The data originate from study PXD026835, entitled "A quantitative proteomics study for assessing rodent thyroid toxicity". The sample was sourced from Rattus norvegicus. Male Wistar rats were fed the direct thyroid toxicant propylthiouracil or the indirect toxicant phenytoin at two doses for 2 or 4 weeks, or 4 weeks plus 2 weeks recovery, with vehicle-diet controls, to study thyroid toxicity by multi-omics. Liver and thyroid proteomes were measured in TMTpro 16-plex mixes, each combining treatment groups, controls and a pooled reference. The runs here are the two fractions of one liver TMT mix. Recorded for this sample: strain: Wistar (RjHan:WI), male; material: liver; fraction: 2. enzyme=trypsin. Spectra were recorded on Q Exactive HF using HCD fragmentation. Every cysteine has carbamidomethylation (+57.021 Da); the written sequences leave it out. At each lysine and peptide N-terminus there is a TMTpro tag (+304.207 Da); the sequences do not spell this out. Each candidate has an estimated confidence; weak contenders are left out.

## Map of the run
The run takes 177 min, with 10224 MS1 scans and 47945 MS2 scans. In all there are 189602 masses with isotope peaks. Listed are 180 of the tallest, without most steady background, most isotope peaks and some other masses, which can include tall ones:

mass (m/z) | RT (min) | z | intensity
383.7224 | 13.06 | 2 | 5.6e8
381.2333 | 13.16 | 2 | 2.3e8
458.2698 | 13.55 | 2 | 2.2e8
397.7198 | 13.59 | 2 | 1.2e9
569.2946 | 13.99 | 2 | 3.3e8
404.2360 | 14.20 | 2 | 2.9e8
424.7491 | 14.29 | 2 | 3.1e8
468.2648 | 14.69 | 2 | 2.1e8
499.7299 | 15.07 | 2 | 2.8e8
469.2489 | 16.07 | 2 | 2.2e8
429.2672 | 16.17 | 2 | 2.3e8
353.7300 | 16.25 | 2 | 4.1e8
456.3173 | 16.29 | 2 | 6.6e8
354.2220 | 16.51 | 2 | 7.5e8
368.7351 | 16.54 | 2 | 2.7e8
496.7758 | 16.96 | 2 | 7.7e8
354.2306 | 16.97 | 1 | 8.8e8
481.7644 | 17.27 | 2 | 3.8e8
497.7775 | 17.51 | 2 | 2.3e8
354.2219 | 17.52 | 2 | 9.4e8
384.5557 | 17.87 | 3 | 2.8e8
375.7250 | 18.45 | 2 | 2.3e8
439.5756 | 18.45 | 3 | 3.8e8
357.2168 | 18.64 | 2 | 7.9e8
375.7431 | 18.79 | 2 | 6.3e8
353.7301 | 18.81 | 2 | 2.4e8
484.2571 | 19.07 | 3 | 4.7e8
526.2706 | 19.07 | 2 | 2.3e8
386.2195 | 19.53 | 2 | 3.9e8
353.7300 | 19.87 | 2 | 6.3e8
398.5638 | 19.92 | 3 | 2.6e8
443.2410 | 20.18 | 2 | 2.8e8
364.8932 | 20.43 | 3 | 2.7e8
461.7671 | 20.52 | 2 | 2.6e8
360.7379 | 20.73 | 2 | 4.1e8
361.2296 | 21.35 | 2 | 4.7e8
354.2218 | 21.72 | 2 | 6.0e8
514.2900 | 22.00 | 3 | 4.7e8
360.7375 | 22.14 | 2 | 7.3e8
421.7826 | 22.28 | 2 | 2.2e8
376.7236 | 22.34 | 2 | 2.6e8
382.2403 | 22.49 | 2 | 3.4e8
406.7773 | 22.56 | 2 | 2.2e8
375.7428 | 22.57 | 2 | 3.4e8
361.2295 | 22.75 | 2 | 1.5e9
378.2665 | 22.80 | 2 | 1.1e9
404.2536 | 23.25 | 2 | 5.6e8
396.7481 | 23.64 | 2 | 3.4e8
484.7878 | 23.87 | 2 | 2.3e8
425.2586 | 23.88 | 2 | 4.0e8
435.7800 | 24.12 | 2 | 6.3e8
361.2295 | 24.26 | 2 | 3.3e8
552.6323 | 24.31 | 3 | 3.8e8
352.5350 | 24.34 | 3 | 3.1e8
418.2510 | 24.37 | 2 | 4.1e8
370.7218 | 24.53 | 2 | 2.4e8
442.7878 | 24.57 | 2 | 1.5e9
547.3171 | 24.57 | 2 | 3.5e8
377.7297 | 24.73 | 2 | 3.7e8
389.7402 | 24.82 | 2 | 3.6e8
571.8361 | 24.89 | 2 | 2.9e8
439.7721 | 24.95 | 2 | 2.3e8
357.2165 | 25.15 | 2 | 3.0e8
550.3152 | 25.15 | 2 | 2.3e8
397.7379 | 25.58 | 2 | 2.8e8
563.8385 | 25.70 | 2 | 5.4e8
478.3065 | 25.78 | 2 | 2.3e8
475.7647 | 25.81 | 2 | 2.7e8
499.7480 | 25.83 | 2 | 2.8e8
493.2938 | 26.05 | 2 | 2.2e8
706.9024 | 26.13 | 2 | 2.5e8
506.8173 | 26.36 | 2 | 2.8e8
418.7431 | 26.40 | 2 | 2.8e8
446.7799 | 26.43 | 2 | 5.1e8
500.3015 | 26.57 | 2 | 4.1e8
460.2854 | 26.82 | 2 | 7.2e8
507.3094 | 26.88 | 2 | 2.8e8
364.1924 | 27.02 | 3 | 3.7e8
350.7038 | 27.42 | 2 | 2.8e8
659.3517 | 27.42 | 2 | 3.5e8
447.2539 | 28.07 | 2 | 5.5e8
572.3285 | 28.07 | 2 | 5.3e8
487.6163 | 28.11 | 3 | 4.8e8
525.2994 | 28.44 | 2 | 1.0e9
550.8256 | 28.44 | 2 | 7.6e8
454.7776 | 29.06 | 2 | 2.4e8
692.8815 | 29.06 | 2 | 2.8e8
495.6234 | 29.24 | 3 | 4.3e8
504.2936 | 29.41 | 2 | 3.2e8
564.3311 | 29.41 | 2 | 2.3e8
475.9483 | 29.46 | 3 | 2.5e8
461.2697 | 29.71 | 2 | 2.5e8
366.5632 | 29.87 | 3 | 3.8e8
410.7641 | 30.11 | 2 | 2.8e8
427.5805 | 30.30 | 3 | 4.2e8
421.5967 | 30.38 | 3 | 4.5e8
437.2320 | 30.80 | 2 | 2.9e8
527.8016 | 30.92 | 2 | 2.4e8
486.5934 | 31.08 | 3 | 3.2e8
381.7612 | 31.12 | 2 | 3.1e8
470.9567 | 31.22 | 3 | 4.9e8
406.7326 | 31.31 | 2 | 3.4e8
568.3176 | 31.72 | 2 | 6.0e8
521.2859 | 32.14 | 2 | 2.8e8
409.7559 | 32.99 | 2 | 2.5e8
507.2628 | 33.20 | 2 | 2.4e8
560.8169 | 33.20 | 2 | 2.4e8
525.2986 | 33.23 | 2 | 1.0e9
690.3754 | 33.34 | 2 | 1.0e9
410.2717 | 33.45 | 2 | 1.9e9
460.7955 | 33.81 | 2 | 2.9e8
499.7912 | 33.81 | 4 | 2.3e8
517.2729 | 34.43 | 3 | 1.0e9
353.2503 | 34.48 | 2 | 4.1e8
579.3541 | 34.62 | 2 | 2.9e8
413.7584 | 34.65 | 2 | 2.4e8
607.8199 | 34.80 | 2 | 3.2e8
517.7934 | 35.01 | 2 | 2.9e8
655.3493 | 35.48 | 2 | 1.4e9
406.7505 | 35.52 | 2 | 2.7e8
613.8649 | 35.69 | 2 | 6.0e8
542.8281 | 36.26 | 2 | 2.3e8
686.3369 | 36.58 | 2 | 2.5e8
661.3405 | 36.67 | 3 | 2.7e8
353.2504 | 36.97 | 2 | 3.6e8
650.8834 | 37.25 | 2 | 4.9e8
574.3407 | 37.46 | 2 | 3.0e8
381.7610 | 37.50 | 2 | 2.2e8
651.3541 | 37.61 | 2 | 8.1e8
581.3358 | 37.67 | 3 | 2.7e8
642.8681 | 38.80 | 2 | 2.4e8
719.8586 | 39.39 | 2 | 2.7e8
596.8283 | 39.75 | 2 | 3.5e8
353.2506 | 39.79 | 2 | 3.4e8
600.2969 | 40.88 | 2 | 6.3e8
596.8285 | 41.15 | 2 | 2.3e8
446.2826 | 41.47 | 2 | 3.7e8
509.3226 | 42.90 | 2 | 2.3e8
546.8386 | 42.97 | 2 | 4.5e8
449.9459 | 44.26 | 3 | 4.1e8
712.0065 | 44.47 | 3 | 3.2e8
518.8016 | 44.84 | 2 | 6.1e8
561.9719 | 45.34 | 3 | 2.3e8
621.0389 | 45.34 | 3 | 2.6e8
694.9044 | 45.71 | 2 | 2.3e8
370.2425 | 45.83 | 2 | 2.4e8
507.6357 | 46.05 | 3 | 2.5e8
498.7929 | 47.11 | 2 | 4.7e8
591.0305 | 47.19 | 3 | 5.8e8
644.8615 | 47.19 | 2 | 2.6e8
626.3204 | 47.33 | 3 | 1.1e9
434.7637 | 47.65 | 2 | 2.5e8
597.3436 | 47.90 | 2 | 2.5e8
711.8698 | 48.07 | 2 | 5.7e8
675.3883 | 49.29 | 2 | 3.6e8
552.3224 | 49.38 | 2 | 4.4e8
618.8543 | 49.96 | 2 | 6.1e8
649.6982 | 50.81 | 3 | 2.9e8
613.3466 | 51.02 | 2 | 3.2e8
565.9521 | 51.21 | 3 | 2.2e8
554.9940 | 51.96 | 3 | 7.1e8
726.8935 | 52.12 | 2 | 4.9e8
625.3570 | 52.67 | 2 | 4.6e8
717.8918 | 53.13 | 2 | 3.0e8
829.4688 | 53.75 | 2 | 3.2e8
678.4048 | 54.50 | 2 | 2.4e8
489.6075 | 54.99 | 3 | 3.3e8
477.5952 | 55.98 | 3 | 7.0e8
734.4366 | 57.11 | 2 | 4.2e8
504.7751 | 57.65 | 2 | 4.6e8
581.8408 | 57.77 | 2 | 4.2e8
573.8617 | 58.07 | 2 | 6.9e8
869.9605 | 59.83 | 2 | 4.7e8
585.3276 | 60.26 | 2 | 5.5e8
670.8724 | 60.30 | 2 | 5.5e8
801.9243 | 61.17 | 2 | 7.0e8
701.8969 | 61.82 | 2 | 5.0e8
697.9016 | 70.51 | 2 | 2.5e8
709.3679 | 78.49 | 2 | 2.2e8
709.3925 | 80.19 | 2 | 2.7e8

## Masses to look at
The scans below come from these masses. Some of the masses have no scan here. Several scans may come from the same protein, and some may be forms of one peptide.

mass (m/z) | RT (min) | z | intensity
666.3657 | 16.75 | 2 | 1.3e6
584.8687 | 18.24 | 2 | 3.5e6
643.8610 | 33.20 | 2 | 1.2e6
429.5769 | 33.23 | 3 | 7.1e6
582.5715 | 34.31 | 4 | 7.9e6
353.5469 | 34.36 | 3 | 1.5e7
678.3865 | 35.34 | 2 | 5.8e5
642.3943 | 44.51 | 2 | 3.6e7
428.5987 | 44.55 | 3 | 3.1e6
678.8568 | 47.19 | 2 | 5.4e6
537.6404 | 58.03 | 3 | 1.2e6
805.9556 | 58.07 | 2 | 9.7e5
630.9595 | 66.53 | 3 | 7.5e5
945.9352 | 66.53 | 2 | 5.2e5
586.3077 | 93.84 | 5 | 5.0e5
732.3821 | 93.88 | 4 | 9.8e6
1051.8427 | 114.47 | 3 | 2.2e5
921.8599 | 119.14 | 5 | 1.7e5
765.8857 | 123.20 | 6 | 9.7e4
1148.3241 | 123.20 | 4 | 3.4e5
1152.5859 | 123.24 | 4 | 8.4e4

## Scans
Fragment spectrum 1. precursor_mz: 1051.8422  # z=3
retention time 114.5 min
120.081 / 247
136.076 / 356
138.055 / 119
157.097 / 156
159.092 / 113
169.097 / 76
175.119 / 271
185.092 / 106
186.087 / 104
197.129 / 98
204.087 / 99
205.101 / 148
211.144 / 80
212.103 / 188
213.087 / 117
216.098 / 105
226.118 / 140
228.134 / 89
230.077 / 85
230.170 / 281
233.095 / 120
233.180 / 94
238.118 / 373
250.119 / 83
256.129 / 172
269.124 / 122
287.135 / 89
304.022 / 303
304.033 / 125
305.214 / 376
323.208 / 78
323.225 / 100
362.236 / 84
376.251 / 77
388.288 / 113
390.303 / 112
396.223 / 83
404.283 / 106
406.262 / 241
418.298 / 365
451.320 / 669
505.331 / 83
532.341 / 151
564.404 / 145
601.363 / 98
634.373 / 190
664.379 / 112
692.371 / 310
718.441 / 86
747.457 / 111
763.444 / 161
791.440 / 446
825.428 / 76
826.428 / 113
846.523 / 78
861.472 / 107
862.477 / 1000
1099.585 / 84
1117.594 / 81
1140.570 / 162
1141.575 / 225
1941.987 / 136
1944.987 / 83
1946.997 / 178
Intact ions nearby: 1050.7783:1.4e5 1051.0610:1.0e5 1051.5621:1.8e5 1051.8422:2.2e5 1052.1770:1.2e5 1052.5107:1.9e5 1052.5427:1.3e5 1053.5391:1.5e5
Best match: INCVAPGTIYSQTAVDNYGELGQTMF [0.60]
Explained peaks:
862.477,b5
791.440,b4
305.214,whole tag
238.118,int PGT-H2O
418.298,b1
136.076,imm(Y)
692.371,b3
120.081,imm(F)
256.129,int PGT
763.444,a4
532.341,b2
226.118,int APG
269.124,int GQT-H2O
664.379,a3
390.303,a1
287.135,int GQT
1099.585,b8-H2O
1117.594,b8

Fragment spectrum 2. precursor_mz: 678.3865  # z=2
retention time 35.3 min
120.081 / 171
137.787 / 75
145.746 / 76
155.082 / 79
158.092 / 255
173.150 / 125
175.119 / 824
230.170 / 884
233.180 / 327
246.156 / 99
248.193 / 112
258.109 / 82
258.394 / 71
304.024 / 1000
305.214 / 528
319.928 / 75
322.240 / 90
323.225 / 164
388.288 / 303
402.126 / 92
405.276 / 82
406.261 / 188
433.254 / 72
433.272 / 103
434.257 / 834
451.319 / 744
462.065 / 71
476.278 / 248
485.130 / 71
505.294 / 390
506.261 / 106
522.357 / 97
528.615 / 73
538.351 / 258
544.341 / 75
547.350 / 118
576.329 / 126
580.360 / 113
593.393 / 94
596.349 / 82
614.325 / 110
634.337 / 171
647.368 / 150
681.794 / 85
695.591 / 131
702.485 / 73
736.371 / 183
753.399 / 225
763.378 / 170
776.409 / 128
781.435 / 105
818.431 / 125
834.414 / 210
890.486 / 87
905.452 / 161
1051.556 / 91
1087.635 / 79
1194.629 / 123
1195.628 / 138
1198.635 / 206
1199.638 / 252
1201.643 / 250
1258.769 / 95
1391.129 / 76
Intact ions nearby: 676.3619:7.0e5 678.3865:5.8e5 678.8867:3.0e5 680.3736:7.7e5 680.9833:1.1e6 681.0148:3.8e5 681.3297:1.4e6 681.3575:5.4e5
Best match: EAEEAAK [0.90]
Explained peaks:
434.257,b1
451.319,y1
305.214,whole tag
505.294,b2
834.414,b5
406.261,a1
634.337,b3
763.378,b4
905.452,b6
522.357,y2
593.393,y3

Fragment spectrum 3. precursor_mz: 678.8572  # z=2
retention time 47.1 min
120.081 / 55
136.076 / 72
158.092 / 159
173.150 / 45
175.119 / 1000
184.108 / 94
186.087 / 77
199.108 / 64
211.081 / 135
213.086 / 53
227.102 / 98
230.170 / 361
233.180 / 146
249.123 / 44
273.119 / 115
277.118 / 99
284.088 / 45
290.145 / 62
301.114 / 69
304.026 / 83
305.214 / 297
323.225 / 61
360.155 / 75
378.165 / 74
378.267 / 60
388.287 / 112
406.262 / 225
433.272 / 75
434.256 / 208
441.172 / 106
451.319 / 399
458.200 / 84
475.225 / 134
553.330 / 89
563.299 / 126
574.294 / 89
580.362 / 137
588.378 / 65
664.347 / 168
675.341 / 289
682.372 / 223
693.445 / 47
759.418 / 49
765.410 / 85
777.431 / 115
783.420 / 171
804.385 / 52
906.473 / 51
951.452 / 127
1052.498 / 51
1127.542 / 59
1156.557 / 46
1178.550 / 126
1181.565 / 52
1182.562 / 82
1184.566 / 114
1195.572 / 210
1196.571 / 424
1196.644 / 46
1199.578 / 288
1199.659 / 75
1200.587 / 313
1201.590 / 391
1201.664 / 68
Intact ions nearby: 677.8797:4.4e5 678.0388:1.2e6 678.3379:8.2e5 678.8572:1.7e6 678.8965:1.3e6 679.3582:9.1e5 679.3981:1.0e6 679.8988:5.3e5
Best match: TFETVGQDR [0.99]
Explained peaks:
175.119,y1
305.214,whole tag
675.341,y6
406.262,b1
682.372,b3
783.420,b4
158.092,y1-NH3
475.225,y4
951.452,y8
273.119,y2-NH3
553.330,b2
574.294,y5
765.410,b4-H2O
458.200,y4-NH3
360.155,int FET-H2O
378.165,int FET
301.114,int GQD
290.145,y2
378.267,a1
120.081,imm(F)
804.385,y7

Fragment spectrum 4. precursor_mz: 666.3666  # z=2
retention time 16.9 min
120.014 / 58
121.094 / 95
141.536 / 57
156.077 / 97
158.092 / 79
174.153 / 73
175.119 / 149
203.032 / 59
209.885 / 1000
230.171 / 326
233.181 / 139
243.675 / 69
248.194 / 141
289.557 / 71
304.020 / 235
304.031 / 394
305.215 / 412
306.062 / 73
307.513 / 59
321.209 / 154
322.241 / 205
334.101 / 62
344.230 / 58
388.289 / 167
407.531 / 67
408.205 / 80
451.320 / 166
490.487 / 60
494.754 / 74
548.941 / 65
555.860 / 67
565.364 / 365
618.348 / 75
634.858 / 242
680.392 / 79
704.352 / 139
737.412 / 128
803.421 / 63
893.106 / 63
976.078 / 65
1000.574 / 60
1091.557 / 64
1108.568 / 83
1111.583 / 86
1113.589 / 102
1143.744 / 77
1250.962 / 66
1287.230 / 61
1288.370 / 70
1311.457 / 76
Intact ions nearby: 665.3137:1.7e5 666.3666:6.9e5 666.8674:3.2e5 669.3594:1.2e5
Best match: not identified

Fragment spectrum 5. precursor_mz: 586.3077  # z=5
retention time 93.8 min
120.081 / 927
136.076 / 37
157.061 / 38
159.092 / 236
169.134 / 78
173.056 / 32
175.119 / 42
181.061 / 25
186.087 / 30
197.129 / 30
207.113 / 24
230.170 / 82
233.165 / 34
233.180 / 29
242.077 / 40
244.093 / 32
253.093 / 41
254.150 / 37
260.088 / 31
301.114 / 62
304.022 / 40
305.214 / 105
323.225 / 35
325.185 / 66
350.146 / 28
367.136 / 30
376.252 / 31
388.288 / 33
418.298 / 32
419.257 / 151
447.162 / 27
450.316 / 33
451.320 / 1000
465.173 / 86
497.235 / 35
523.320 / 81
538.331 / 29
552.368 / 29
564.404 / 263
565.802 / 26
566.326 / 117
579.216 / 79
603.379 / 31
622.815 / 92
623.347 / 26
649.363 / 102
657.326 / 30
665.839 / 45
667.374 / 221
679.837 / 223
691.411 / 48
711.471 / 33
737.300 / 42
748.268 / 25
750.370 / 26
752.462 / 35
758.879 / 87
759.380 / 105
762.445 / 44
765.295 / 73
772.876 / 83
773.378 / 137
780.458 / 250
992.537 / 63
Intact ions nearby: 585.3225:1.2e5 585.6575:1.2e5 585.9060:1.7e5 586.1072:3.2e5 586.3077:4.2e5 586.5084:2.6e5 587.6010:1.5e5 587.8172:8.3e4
Best match: NFTIPDHDNWPVGAGDSSFIK with an M+2 precursor [0.99]
Explained peaks:
451.320,y1
120.081,imm(F)
564.404,y2
780.458,b4
159.092,imm(W)
679.837,b9++
667.374,b3
419.257,b1
773.378,b10++ isotope
566.326,b2
305.214,whole tag
649.363,b3-H2O
622.815,b8++
465.173,int PDHD
772.876,b10++
579.216,int PDHDN
169.134,int PV-CO
765.295,int PDHDNW
325.185,int PVGA
992.537,b6
301.114,int GAGD
762.445,b4-H2O
253.093,int DH
242.077,int GDS-H2O
254.150,int PVG
752.462,a4
497.235,int PVGAGD
711.471,y3
173.056,int GD
244.093,int AGD
260.088,int GDS
197.129,int PV
186.087,int GAG
367.136,int HDN
538.331,a2
350.146,int PDH

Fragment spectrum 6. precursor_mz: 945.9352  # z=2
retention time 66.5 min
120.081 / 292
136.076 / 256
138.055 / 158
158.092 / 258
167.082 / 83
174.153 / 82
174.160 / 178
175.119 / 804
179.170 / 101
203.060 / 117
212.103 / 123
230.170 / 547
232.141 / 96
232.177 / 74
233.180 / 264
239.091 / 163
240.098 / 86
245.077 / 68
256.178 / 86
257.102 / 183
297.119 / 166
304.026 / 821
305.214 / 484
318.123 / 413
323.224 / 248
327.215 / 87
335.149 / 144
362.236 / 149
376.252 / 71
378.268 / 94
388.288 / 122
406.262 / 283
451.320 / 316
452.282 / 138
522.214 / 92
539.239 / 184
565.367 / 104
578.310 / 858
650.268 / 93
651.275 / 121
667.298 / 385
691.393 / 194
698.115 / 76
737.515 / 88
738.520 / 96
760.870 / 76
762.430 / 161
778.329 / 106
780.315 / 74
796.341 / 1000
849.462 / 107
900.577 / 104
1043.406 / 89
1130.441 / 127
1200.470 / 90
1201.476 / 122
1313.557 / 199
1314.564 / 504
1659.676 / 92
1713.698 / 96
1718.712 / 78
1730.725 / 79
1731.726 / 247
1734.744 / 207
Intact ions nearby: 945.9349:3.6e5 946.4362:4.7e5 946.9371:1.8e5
Best match: TGDIASMDEQGFCR [0.99]
Explained peaks:
796.341,y6
578.310,b3
175.119,y1
305.214,whole tag
318.123,y2-NH3
667.298,y5
120.081,imm(F)
406.262,b1
158.092,y1-NH3
1313.557,y11
691.393,b4
539.239,y4
762.430,b5
335.149,y2
1201.476,y10 isotope
849.462,b6
778.329,y6-H2O
378.268,a1
650.268,y5-NH3
522.214,y4-NH3
1200.470,y10
245.077,int DE

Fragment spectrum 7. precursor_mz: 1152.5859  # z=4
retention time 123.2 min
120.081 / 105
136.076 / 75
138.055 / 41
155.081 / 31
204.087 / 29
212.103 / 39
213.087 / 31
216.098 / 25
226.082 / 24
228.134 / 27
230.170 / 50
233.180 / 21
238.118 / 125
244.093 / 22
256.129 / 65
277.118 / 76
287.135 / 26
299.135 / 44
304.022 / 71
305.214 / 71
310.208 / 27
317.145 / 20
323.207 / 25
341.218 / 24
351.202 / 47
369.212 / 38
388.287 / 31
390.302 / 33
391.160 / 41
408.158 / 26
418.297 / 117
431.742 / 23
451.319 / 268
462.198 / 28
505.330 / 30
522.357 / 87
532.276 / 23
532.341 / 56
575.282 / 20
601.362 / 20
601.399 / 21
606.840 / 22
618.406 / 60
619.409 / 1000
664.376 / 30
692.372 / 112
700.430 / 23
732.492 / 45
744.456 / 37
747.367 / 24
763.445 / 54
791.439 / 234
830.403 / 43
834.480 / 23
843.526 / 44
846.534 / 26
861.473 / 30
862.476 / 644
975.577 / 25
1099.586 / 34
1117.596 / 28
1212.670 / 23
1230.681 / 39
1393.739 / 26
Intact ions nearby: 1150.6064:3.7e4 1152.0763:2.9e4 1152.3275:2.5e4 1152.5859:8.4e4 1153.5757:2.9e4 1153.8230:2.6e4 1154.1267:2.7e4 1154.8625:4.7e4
Best match: INCVAPGTIYSQTAVDNYGELGQTMFEM[Oxidation]AFENIPAK with an M+3 precursor [0.50] / INCVAPGTIYSQTAVDNYGELGQTM[Oxidation]FEMAFENIPAK with an M+3 precursor [0.30]
Explained peaks, taking the likeliest candidate:
619.409,y3
862.476,b5
451.319,y1
791.439,b4
238.118,int PGT-H2O
418.297,b1
692.372,b3
120.081,imm(F)
522.357,y2
277.118,int FE
136.076,imm(Y)
305.214,whole tag
256.129,int PGT
532.341,b2
763.445,a4
732.492,y4
299.135,int SQT-H2O
391.160,int FEN
1230.681,b9
369.212,int PGTI
1099.586,b8-H2O
390.302,a1
155.081,int PG
664.376,a3
505.330,y2-NH3
462.198,int AFEN
1117.596,b8
228.134,int NI
310.208,y3++
846.534,y5
408.158,int MFE
287.135,int GQT
1393.739,b10
975.577,y6
216.098,int SQ
226.082,int EN-H2O
834.480,a5
532.276,int PGTIY
1212.670,b9-H2O
244.093,int EN
601.399,y3-H2O
317.145,int SQT

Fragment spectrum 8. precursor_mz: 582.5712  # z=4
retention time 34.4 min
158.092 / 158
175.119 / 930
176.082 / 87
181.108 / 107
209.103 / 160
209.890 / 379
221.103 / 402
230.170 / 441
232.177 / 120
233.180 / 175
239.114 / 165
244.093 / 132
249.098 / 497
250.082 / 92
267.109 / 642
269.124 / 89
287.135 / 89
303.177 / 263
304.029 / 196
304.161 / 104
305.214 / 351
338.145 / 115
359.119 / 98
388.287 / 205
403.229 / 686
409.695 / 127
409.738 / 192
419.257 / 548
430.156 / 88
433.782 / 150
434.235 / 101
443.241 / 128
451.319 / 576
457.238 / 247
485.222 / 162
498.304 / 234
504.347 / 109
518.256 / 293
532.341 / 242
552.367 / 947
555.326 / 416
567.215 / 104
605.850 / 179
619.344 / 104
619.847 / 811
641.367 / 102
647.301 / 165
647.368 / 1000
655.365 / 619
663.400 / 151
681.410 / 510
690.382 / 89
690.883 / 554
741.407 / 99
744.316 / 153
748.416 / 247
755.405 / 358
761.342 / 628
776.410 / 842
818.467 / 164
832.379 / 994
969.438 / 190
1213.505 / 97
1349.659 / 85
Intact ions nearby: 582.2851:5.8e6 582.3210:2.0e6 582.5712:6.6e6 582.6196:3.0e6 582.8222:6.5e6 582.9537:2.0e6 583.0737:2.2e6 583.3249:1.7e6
Best match: KEENEAAEHETK [0.99]
Explained peaks:
552.367,y2
619.847,b5++
655.365,b6++
451.319,y1
690.883,b7++
681.410,y3
555.326,b4++
755.405,b8++
305.214,whole tag
498.304,b3++
409.738,y4++
818.467,y4
663.400,y3-H2O
433.782,b2++
338.145,int AEH
Probable second peptide in the scan: NIDEHANEDVER, 3+, precursor 582.29. Ions: y1 175.119, y2 304.161, y3 403.229, y4 518.256, b2 532.341, y5 647.301, b3 647.368, y6 761.342, b4 776.410, y7 832.379, y8 969.438, y10 1213.505

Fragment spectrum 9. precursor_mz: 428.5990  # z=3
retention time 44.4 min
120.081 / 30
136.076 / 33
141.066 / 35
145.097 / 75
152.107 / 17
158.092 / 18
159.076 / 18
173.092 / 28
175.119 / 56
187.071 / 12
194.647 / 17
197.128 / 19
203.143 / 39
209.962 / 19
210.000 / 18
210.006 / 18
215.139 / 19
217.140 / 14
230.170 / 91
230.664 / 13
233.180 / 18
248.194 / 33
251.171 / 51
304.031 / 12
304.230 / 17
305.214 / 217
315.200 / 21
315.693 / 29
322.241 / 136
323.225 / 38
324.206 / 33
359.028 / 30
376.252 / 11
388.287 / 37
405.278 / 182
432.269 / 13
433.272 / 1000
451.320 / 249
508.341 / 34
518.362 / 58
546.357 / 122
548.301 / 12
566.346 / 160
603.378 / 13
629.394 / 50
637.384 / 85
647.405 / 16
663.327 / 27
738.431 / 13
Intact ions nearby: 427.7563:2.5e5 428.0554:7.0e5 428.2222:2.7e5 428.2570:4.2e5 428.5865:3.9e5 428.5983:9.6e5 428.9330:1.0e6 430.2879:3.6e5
Best match: AAVTEGK [0.99]
Explained peaks:
451.320,y1
305.214,whole tag
546.357,b3
637.384,y3
518.362,a3
629.394,b4-H2O
508.341,y2
647.405,b4
738.431,y4
376.252,b1

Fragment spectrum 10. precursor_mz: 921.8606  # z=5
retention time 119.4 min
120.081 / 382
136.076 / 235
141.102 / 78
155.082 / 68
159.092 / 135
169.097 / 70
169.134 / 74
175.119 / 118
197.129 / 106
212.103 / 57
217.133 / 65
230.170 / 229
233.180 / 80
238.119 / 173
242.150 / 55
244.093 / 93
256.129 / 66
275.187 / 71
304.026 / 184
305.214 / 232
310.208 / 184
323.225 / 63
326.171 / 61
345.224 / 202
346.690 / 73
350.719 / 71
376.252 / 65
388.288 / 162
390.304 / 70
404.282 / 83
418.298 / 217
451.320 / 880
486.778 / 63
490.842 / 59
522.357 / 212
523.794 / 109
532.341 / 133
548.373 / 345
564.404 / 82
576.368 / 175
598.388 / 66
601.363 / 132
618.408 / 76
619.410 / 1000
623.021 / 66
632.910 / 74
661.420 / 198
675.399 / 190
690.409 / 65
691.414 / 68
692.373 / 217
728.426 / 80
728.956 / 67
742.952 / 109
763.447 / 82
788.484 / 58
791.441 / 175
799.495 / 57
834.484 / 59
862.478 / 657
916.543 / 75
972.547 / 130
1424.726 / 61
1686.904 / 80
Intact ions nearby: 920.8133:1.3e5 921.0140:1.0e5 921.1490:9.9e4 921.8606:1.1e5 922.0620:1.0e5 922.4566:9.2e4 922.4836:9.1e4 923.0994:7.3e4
Best match: INCVAPGTIYSQTAVDNYGELGQTMFEM[Oxidation]AFENIPAK with an M+1 precursor [0.40] / INCVAPGTIYSQTAVDNYGELGQTM[Oxidation]FEMAFENIPAK with an M+1 precursor [0.20]
Explained peaks, taking the likeliest candidate:
619.410,y3
451.320,y1
862.478,b5
120.081,imm(F)
136.076,imm(Y)
305.214,whole tag
692.373,b3
418.298,b1
522.357,y2
310.208,y3++
791.441,b4
238.119,int PGT-H2O
532.341,b2
244.093,int EN
763.447,a4
141.102,int AP-CO
390.304,a1
169.097,int AP
155.082,int PG
256.129,int PGT
834.484,a5

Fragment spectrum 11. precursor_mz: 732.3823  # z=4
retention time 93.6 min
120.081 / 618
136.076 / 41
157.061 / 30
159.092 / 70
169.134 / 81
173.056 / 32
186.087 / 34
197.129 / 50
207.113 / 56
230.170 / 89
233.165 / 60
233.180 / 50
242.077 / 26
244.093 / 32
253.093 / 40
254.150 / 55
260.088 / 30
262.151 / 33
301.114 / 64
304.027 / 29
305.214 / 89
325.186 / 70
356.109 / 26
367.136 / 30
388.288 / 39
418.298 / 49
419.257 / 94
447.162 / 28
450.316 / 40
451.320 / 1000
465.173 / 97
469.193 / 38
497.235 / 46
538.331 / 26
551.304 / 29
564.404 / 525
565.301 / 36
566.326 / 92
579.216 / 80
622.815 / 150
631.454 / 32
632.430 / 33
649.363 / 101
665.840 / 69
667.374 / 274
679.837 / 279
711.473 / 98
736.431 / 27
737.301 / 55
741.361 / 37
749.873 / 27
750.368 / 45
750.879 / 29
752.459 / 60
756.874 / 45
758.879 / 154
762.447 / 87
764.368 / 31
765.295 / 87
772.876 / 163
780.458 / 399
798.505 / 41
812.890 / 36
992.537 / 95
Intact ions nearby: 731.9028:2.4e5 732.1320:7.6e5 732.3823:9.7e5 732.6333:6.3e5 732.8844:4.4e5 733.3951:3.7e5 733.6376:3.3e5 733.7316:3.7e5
Best match: NFTIPDHDNWPVGAGDSSFIK with an M+1 precursor [0.99]
Explained peaks:
451.320,y1
120.081,imm(F)
564.404,y2
780.458,b4
679.837,b9++
667.374,b3
772.876,b10++
622.815,b8++
649.363,b3-H2O
711.473,y3
465.173,int PDHD
992.537,b6
419.257,b1
566.326,b2
305.214,whole tag
762.447,b4-H2O
765.295,int PDHDNW
169.134,int PV-CO
579.216,int PDHDN
325.186,int PVGA
159.092,imm(W)
301.114,int GAGD
752.459,a4
254.150,int PVG
197.129,int PV
497.235,int PVGAGD
798.505,y4
253.093,int DH
812.890,b11-NH3++
565.301,b7++
186.087,int GAG
244.093,int AGD
173.056,int GD
764.368,b10-NH3++
260.088,int GDS
367.136,int HDN
538.331,a2
242.077,int GDS-H2O

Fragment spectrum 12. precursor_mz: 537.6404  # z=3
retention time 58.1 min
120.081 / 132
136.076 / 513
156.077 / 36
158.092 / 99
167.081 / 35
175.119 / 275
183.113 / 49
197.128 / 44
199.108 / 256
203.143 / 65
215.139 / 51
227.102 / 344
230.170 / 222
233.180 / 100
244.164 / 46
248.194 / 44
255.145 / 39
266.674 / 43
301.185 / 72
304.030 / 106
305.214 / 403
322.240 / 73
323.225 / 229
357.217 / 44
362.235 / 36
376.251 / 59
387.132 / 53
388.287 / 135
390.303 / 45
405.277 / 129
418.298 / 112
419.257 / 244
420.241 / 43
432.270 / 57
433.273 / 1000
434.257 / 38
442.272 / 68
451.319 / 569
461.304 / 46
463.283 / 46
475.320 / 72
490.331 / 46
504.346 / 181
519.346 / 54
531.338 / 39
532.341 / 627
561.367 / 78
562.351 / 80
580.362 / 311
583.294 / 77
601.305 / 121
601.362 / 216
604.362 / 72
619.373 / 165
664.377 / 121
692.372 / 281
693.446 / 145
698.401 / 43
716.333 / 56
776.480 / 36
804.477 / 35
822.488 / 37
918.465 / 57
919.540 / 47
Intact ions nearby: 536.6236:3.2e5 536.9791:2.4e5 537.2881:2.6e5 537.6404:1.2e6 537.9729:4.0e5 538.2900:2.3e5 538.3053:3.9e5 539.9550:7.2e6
Best match: QVCPELEK [0.99]
Explained peaks:
433.273,b1
532.341,b2
451.319,y1
305.214,whole tag
227.102,int PE
580.362,y2
692.372,b3
199.108,int PE-CO
504.346,a2
693.446,y3
405.277,a1
664.377,a3
562.351,y2-H2O
918.465,b5
387.132,int CPE
919.540,y5
822.488,y4
804.477,y4-H2O

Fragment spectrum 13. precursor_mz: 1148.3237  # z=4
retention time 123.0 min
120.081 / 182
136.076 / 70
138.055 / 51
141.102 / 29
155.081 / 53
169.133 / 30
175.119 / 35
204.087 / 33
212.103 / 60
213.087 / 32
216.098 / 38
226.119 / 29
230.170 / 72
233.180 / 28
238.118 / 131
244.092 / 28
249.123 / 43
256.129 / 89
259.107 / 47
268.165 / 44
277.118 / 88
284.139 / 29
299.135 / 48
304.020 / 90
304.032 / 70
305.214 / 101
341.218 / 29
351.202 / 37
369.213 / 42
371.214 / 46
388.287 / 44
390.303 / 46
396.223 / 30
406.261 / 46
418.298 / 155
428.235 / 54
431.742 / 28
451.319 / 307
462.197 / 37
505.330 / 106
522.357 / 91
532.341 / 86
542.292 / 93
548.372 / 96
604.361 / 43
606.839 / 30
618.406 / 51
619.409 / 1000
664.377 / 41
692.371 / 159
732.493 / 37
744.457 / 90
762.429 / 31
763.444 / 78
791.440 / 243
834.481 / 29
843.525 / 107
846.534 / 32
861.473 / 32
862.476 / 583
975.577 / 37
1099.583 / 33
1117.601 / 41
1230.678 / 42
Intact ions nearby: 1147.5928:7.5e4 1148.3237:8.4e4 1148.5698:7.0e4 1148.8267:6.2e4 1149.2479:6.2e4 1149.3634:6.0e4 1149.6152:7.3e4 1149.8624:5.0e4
Best match: INCVAPGTIYSQTAVDNYGELGQTMFEMAFENIPAK with an M+2 precursor [0.85]
Explained peaks:
619.409,y3
862.476,b5
451.319,y1
791.440,b4
120.081,imm(F)
692.371,b3
418.298,b1
238.118,int PGT-H2O
505.330,y2-NH3
305.214,whole tag
522.357,y2
256.129,int PGT
277.118,int FE
532.341,b2
763.444,a4
136.076,imm(Y)
155.081,int PG
259.107,int FE-H2O
390.303,a1
268.165,int VAP
249.123,int FE-CO
1230.678,b9
369.213,int PGTI
1117.601,b8
664.377,a3
216.098,int SQ
732.493,y4
462.197,int AFEN
975.577,y6
1099.583,b8-H2O
846.534,y5
396.223,int NIPA
226.119,int APG
834.481,a5
244.092,int EN

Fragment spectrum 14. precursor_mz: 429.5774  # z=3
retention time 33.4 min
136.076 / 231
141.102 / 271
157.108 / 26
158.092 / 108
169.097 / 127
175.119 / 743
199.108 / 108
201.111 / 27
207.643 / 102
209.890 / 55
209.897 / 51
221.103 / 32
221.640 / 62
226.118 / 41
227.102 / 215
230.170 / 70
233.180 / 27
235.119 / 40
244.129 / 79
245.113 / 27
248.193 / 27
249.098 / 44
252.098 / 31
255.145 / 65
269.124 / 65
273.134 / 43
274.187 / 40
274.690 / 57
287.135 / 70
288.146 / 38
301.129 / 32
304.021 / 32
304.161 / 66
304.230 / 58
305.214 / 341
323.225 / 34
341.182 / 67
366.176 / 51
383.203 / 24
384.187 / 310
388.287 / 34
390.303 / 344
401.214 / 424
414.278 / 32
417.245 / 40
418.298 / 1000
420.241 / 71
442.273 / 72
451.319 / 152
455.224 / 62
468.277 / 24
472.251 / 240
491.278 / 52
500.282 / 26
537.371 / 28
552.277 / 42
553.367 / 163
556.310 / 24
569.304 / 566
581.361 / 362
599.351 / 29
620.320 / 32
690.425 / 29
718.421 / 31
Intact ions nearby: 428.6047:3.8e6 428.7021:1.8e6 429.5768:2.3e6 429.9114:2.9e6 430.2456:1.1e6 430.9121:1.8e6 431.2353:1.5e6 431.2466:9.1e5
Best match: LYHPAPER [0.99]
Explained peaks:
418.298,b1
175.119,y1
569.304,y5
401.214,y3
581.361,b2
390.303,a1
305.214,whole tag
384.187,y3-NH3
141.102,int PA-CO
472.251,y4
136.076,imm(Y)
227.102,int PE
553.367,a2
169.097,int PA
199.108,int PE-CO
158.092,y1-NH3
287.135,y2-NH3
304.161,y2
455.224,y4-NH3
273.134,int YH-CO
552.277,y5-NH3
235.119,int HP
301.129,int YH
718.421,b3
690.425,a3
201.111,y3++
157.108,y1-H2O
383.203,y3-H2O

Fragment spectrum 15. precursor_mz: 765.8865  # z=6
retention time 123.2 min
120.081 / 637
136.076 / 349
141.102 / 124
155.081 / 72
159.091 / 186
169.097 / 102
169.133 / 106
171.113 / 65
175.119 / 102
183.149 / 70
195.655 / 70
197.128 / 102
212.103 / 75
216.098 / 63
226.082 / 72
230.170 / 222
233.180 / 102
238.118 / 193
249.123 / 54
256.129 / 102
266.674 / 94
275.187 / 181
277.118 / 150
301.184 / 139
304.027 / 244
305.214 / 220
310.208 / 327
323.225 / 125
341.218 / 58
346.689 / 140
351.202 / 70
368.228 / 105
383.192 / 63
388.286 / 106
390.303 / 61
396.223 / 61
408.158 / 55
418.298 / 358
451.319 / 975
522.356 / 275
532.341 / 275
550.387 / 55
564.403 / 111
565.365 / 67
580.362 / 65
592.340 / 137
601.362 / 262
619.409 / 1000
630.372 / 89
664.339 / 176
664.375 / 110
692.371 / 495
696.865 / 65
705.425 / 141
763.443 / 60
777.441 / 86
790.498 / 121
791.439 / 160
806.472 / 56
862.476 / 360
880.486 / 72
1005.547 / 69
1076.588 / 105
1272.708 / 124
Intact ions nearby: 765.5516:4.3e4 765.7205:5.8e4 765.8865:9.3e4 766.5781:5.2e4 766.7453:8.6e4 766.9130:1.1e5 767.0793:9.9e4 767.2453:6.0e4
Best match: INCVAPGTIYSQTAVDNYGELGQTMFEMAFENIPAK with an M+2 precursor [0.55]
Explained peaks:
619.409,y3
451.319,y1
120.081,imm(F)
692.371,b3
862.476,b5
418.298,b1
136.076,imm(Y)
310.208,y3++
532.341,b2
522.356,y2
305.214,whole tag
238.118,int PGT-H2O
791.439,b4
277.118,int FE
141.102,int AP-CO
664.375,a3
256.129,int PGT
169.097,int AP
155.081,int PG
171.113,int VA
216.098,int SQ
390.303,a1
396.223,int NIPA
763.443,a4
408.158,int MFE
249.123,int FE-CO

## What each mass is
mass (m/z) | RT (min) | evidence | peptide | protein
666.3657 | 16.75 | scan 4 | unassigned | -
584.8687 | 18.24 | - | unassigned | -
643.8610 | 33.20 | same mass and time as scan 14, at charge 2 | LYHPAPER | UPF0598 protein C8orf82 homolog (Q642A4)
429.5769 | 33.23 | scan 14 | LYHPAPER | UPF0598 protein C8orf82 homolog (Q642A4)
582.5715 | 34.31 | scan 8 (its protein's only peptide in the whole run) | KEENEAAEHETK | Slc43a3 (rests on one peptide)
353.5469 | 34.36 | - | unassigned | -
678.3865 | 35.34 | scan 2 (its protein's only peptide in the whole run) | EAEEAAK | Maco1 (rests on one peptide)
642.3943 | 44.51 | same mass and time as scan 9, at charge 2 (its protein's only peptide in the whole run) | AAVTEGK | Clstn3 (rests on one peptide)
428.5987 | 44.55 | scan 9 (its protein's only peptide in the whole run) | AAVTEGK | Clstn3 (rests on one peptide)
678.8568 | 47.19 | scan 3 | TFETVGQDR | Acsf2
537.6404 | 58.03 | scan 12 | QVCPELEK | Acsf2
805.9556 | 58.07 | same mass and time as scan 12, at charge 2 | QVCPELEK | Acsf2
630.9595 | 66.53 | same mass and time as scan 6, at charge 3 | TGDIASMDEQGFCR | Acsf2
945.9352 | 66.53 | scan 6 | TGDIASMDEQGFCR | Acsf2
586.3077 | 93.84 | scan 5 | NFTIPDHDNWPVGAGDSSFIK with an M+2 precursor | Pecr
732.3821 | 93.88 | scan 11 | NFTIPDHDNWPVGAGDSSFIK with an M+1 precursor | Pecr
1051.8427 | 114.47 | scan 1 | INCVAPGTIYSQTAVDNYGELGQTMF (uncertain) | Pecr, if the peptide is right
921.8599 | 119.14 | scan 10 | INCVAPGTIYSQTAVDNYGELGQTMFEM[Oxidation]AFENIPAK with an M+1 precursor (only a guess) | Pecr, if the peptide is right
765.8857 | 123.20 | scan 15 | INCVAPGTIYSQTAVDNYGELGQTMFEMAFENIPAK with an M+2 precursor (uncertain) | Pecr, if the peptide is right
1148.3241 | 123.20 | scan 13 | INCVAPGTIYSQTAVDNYGELGQTMFEMAFENIPAK with an M+2 precursor | Pecr
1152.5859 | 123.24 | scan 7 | INCVAPGTIYSQTAVDNYGELGQTMFEM[Oxidation]AFENIPAK with an M+3 precursor (site uncertain) | Pecr

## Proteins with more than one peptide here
- Scans 3, 6 and 12: 3 peptides of Medium-chain acyl-CoA ligase ACSF2, mitochondrial (Acsf2, Q499N5). These scans cover residues 192-199, 479-487 and 491-504 of its 615 residues.
- Scans 5, 7, 11 and 13: 2 peptides of Peroxisomal trans-2-enoyl-CoA reductase (Pecr, Q9WVK3). These scans cover residues 196-231 and 271-291 of its 303 residues. Scans 1, 10 and 15 may belong here too.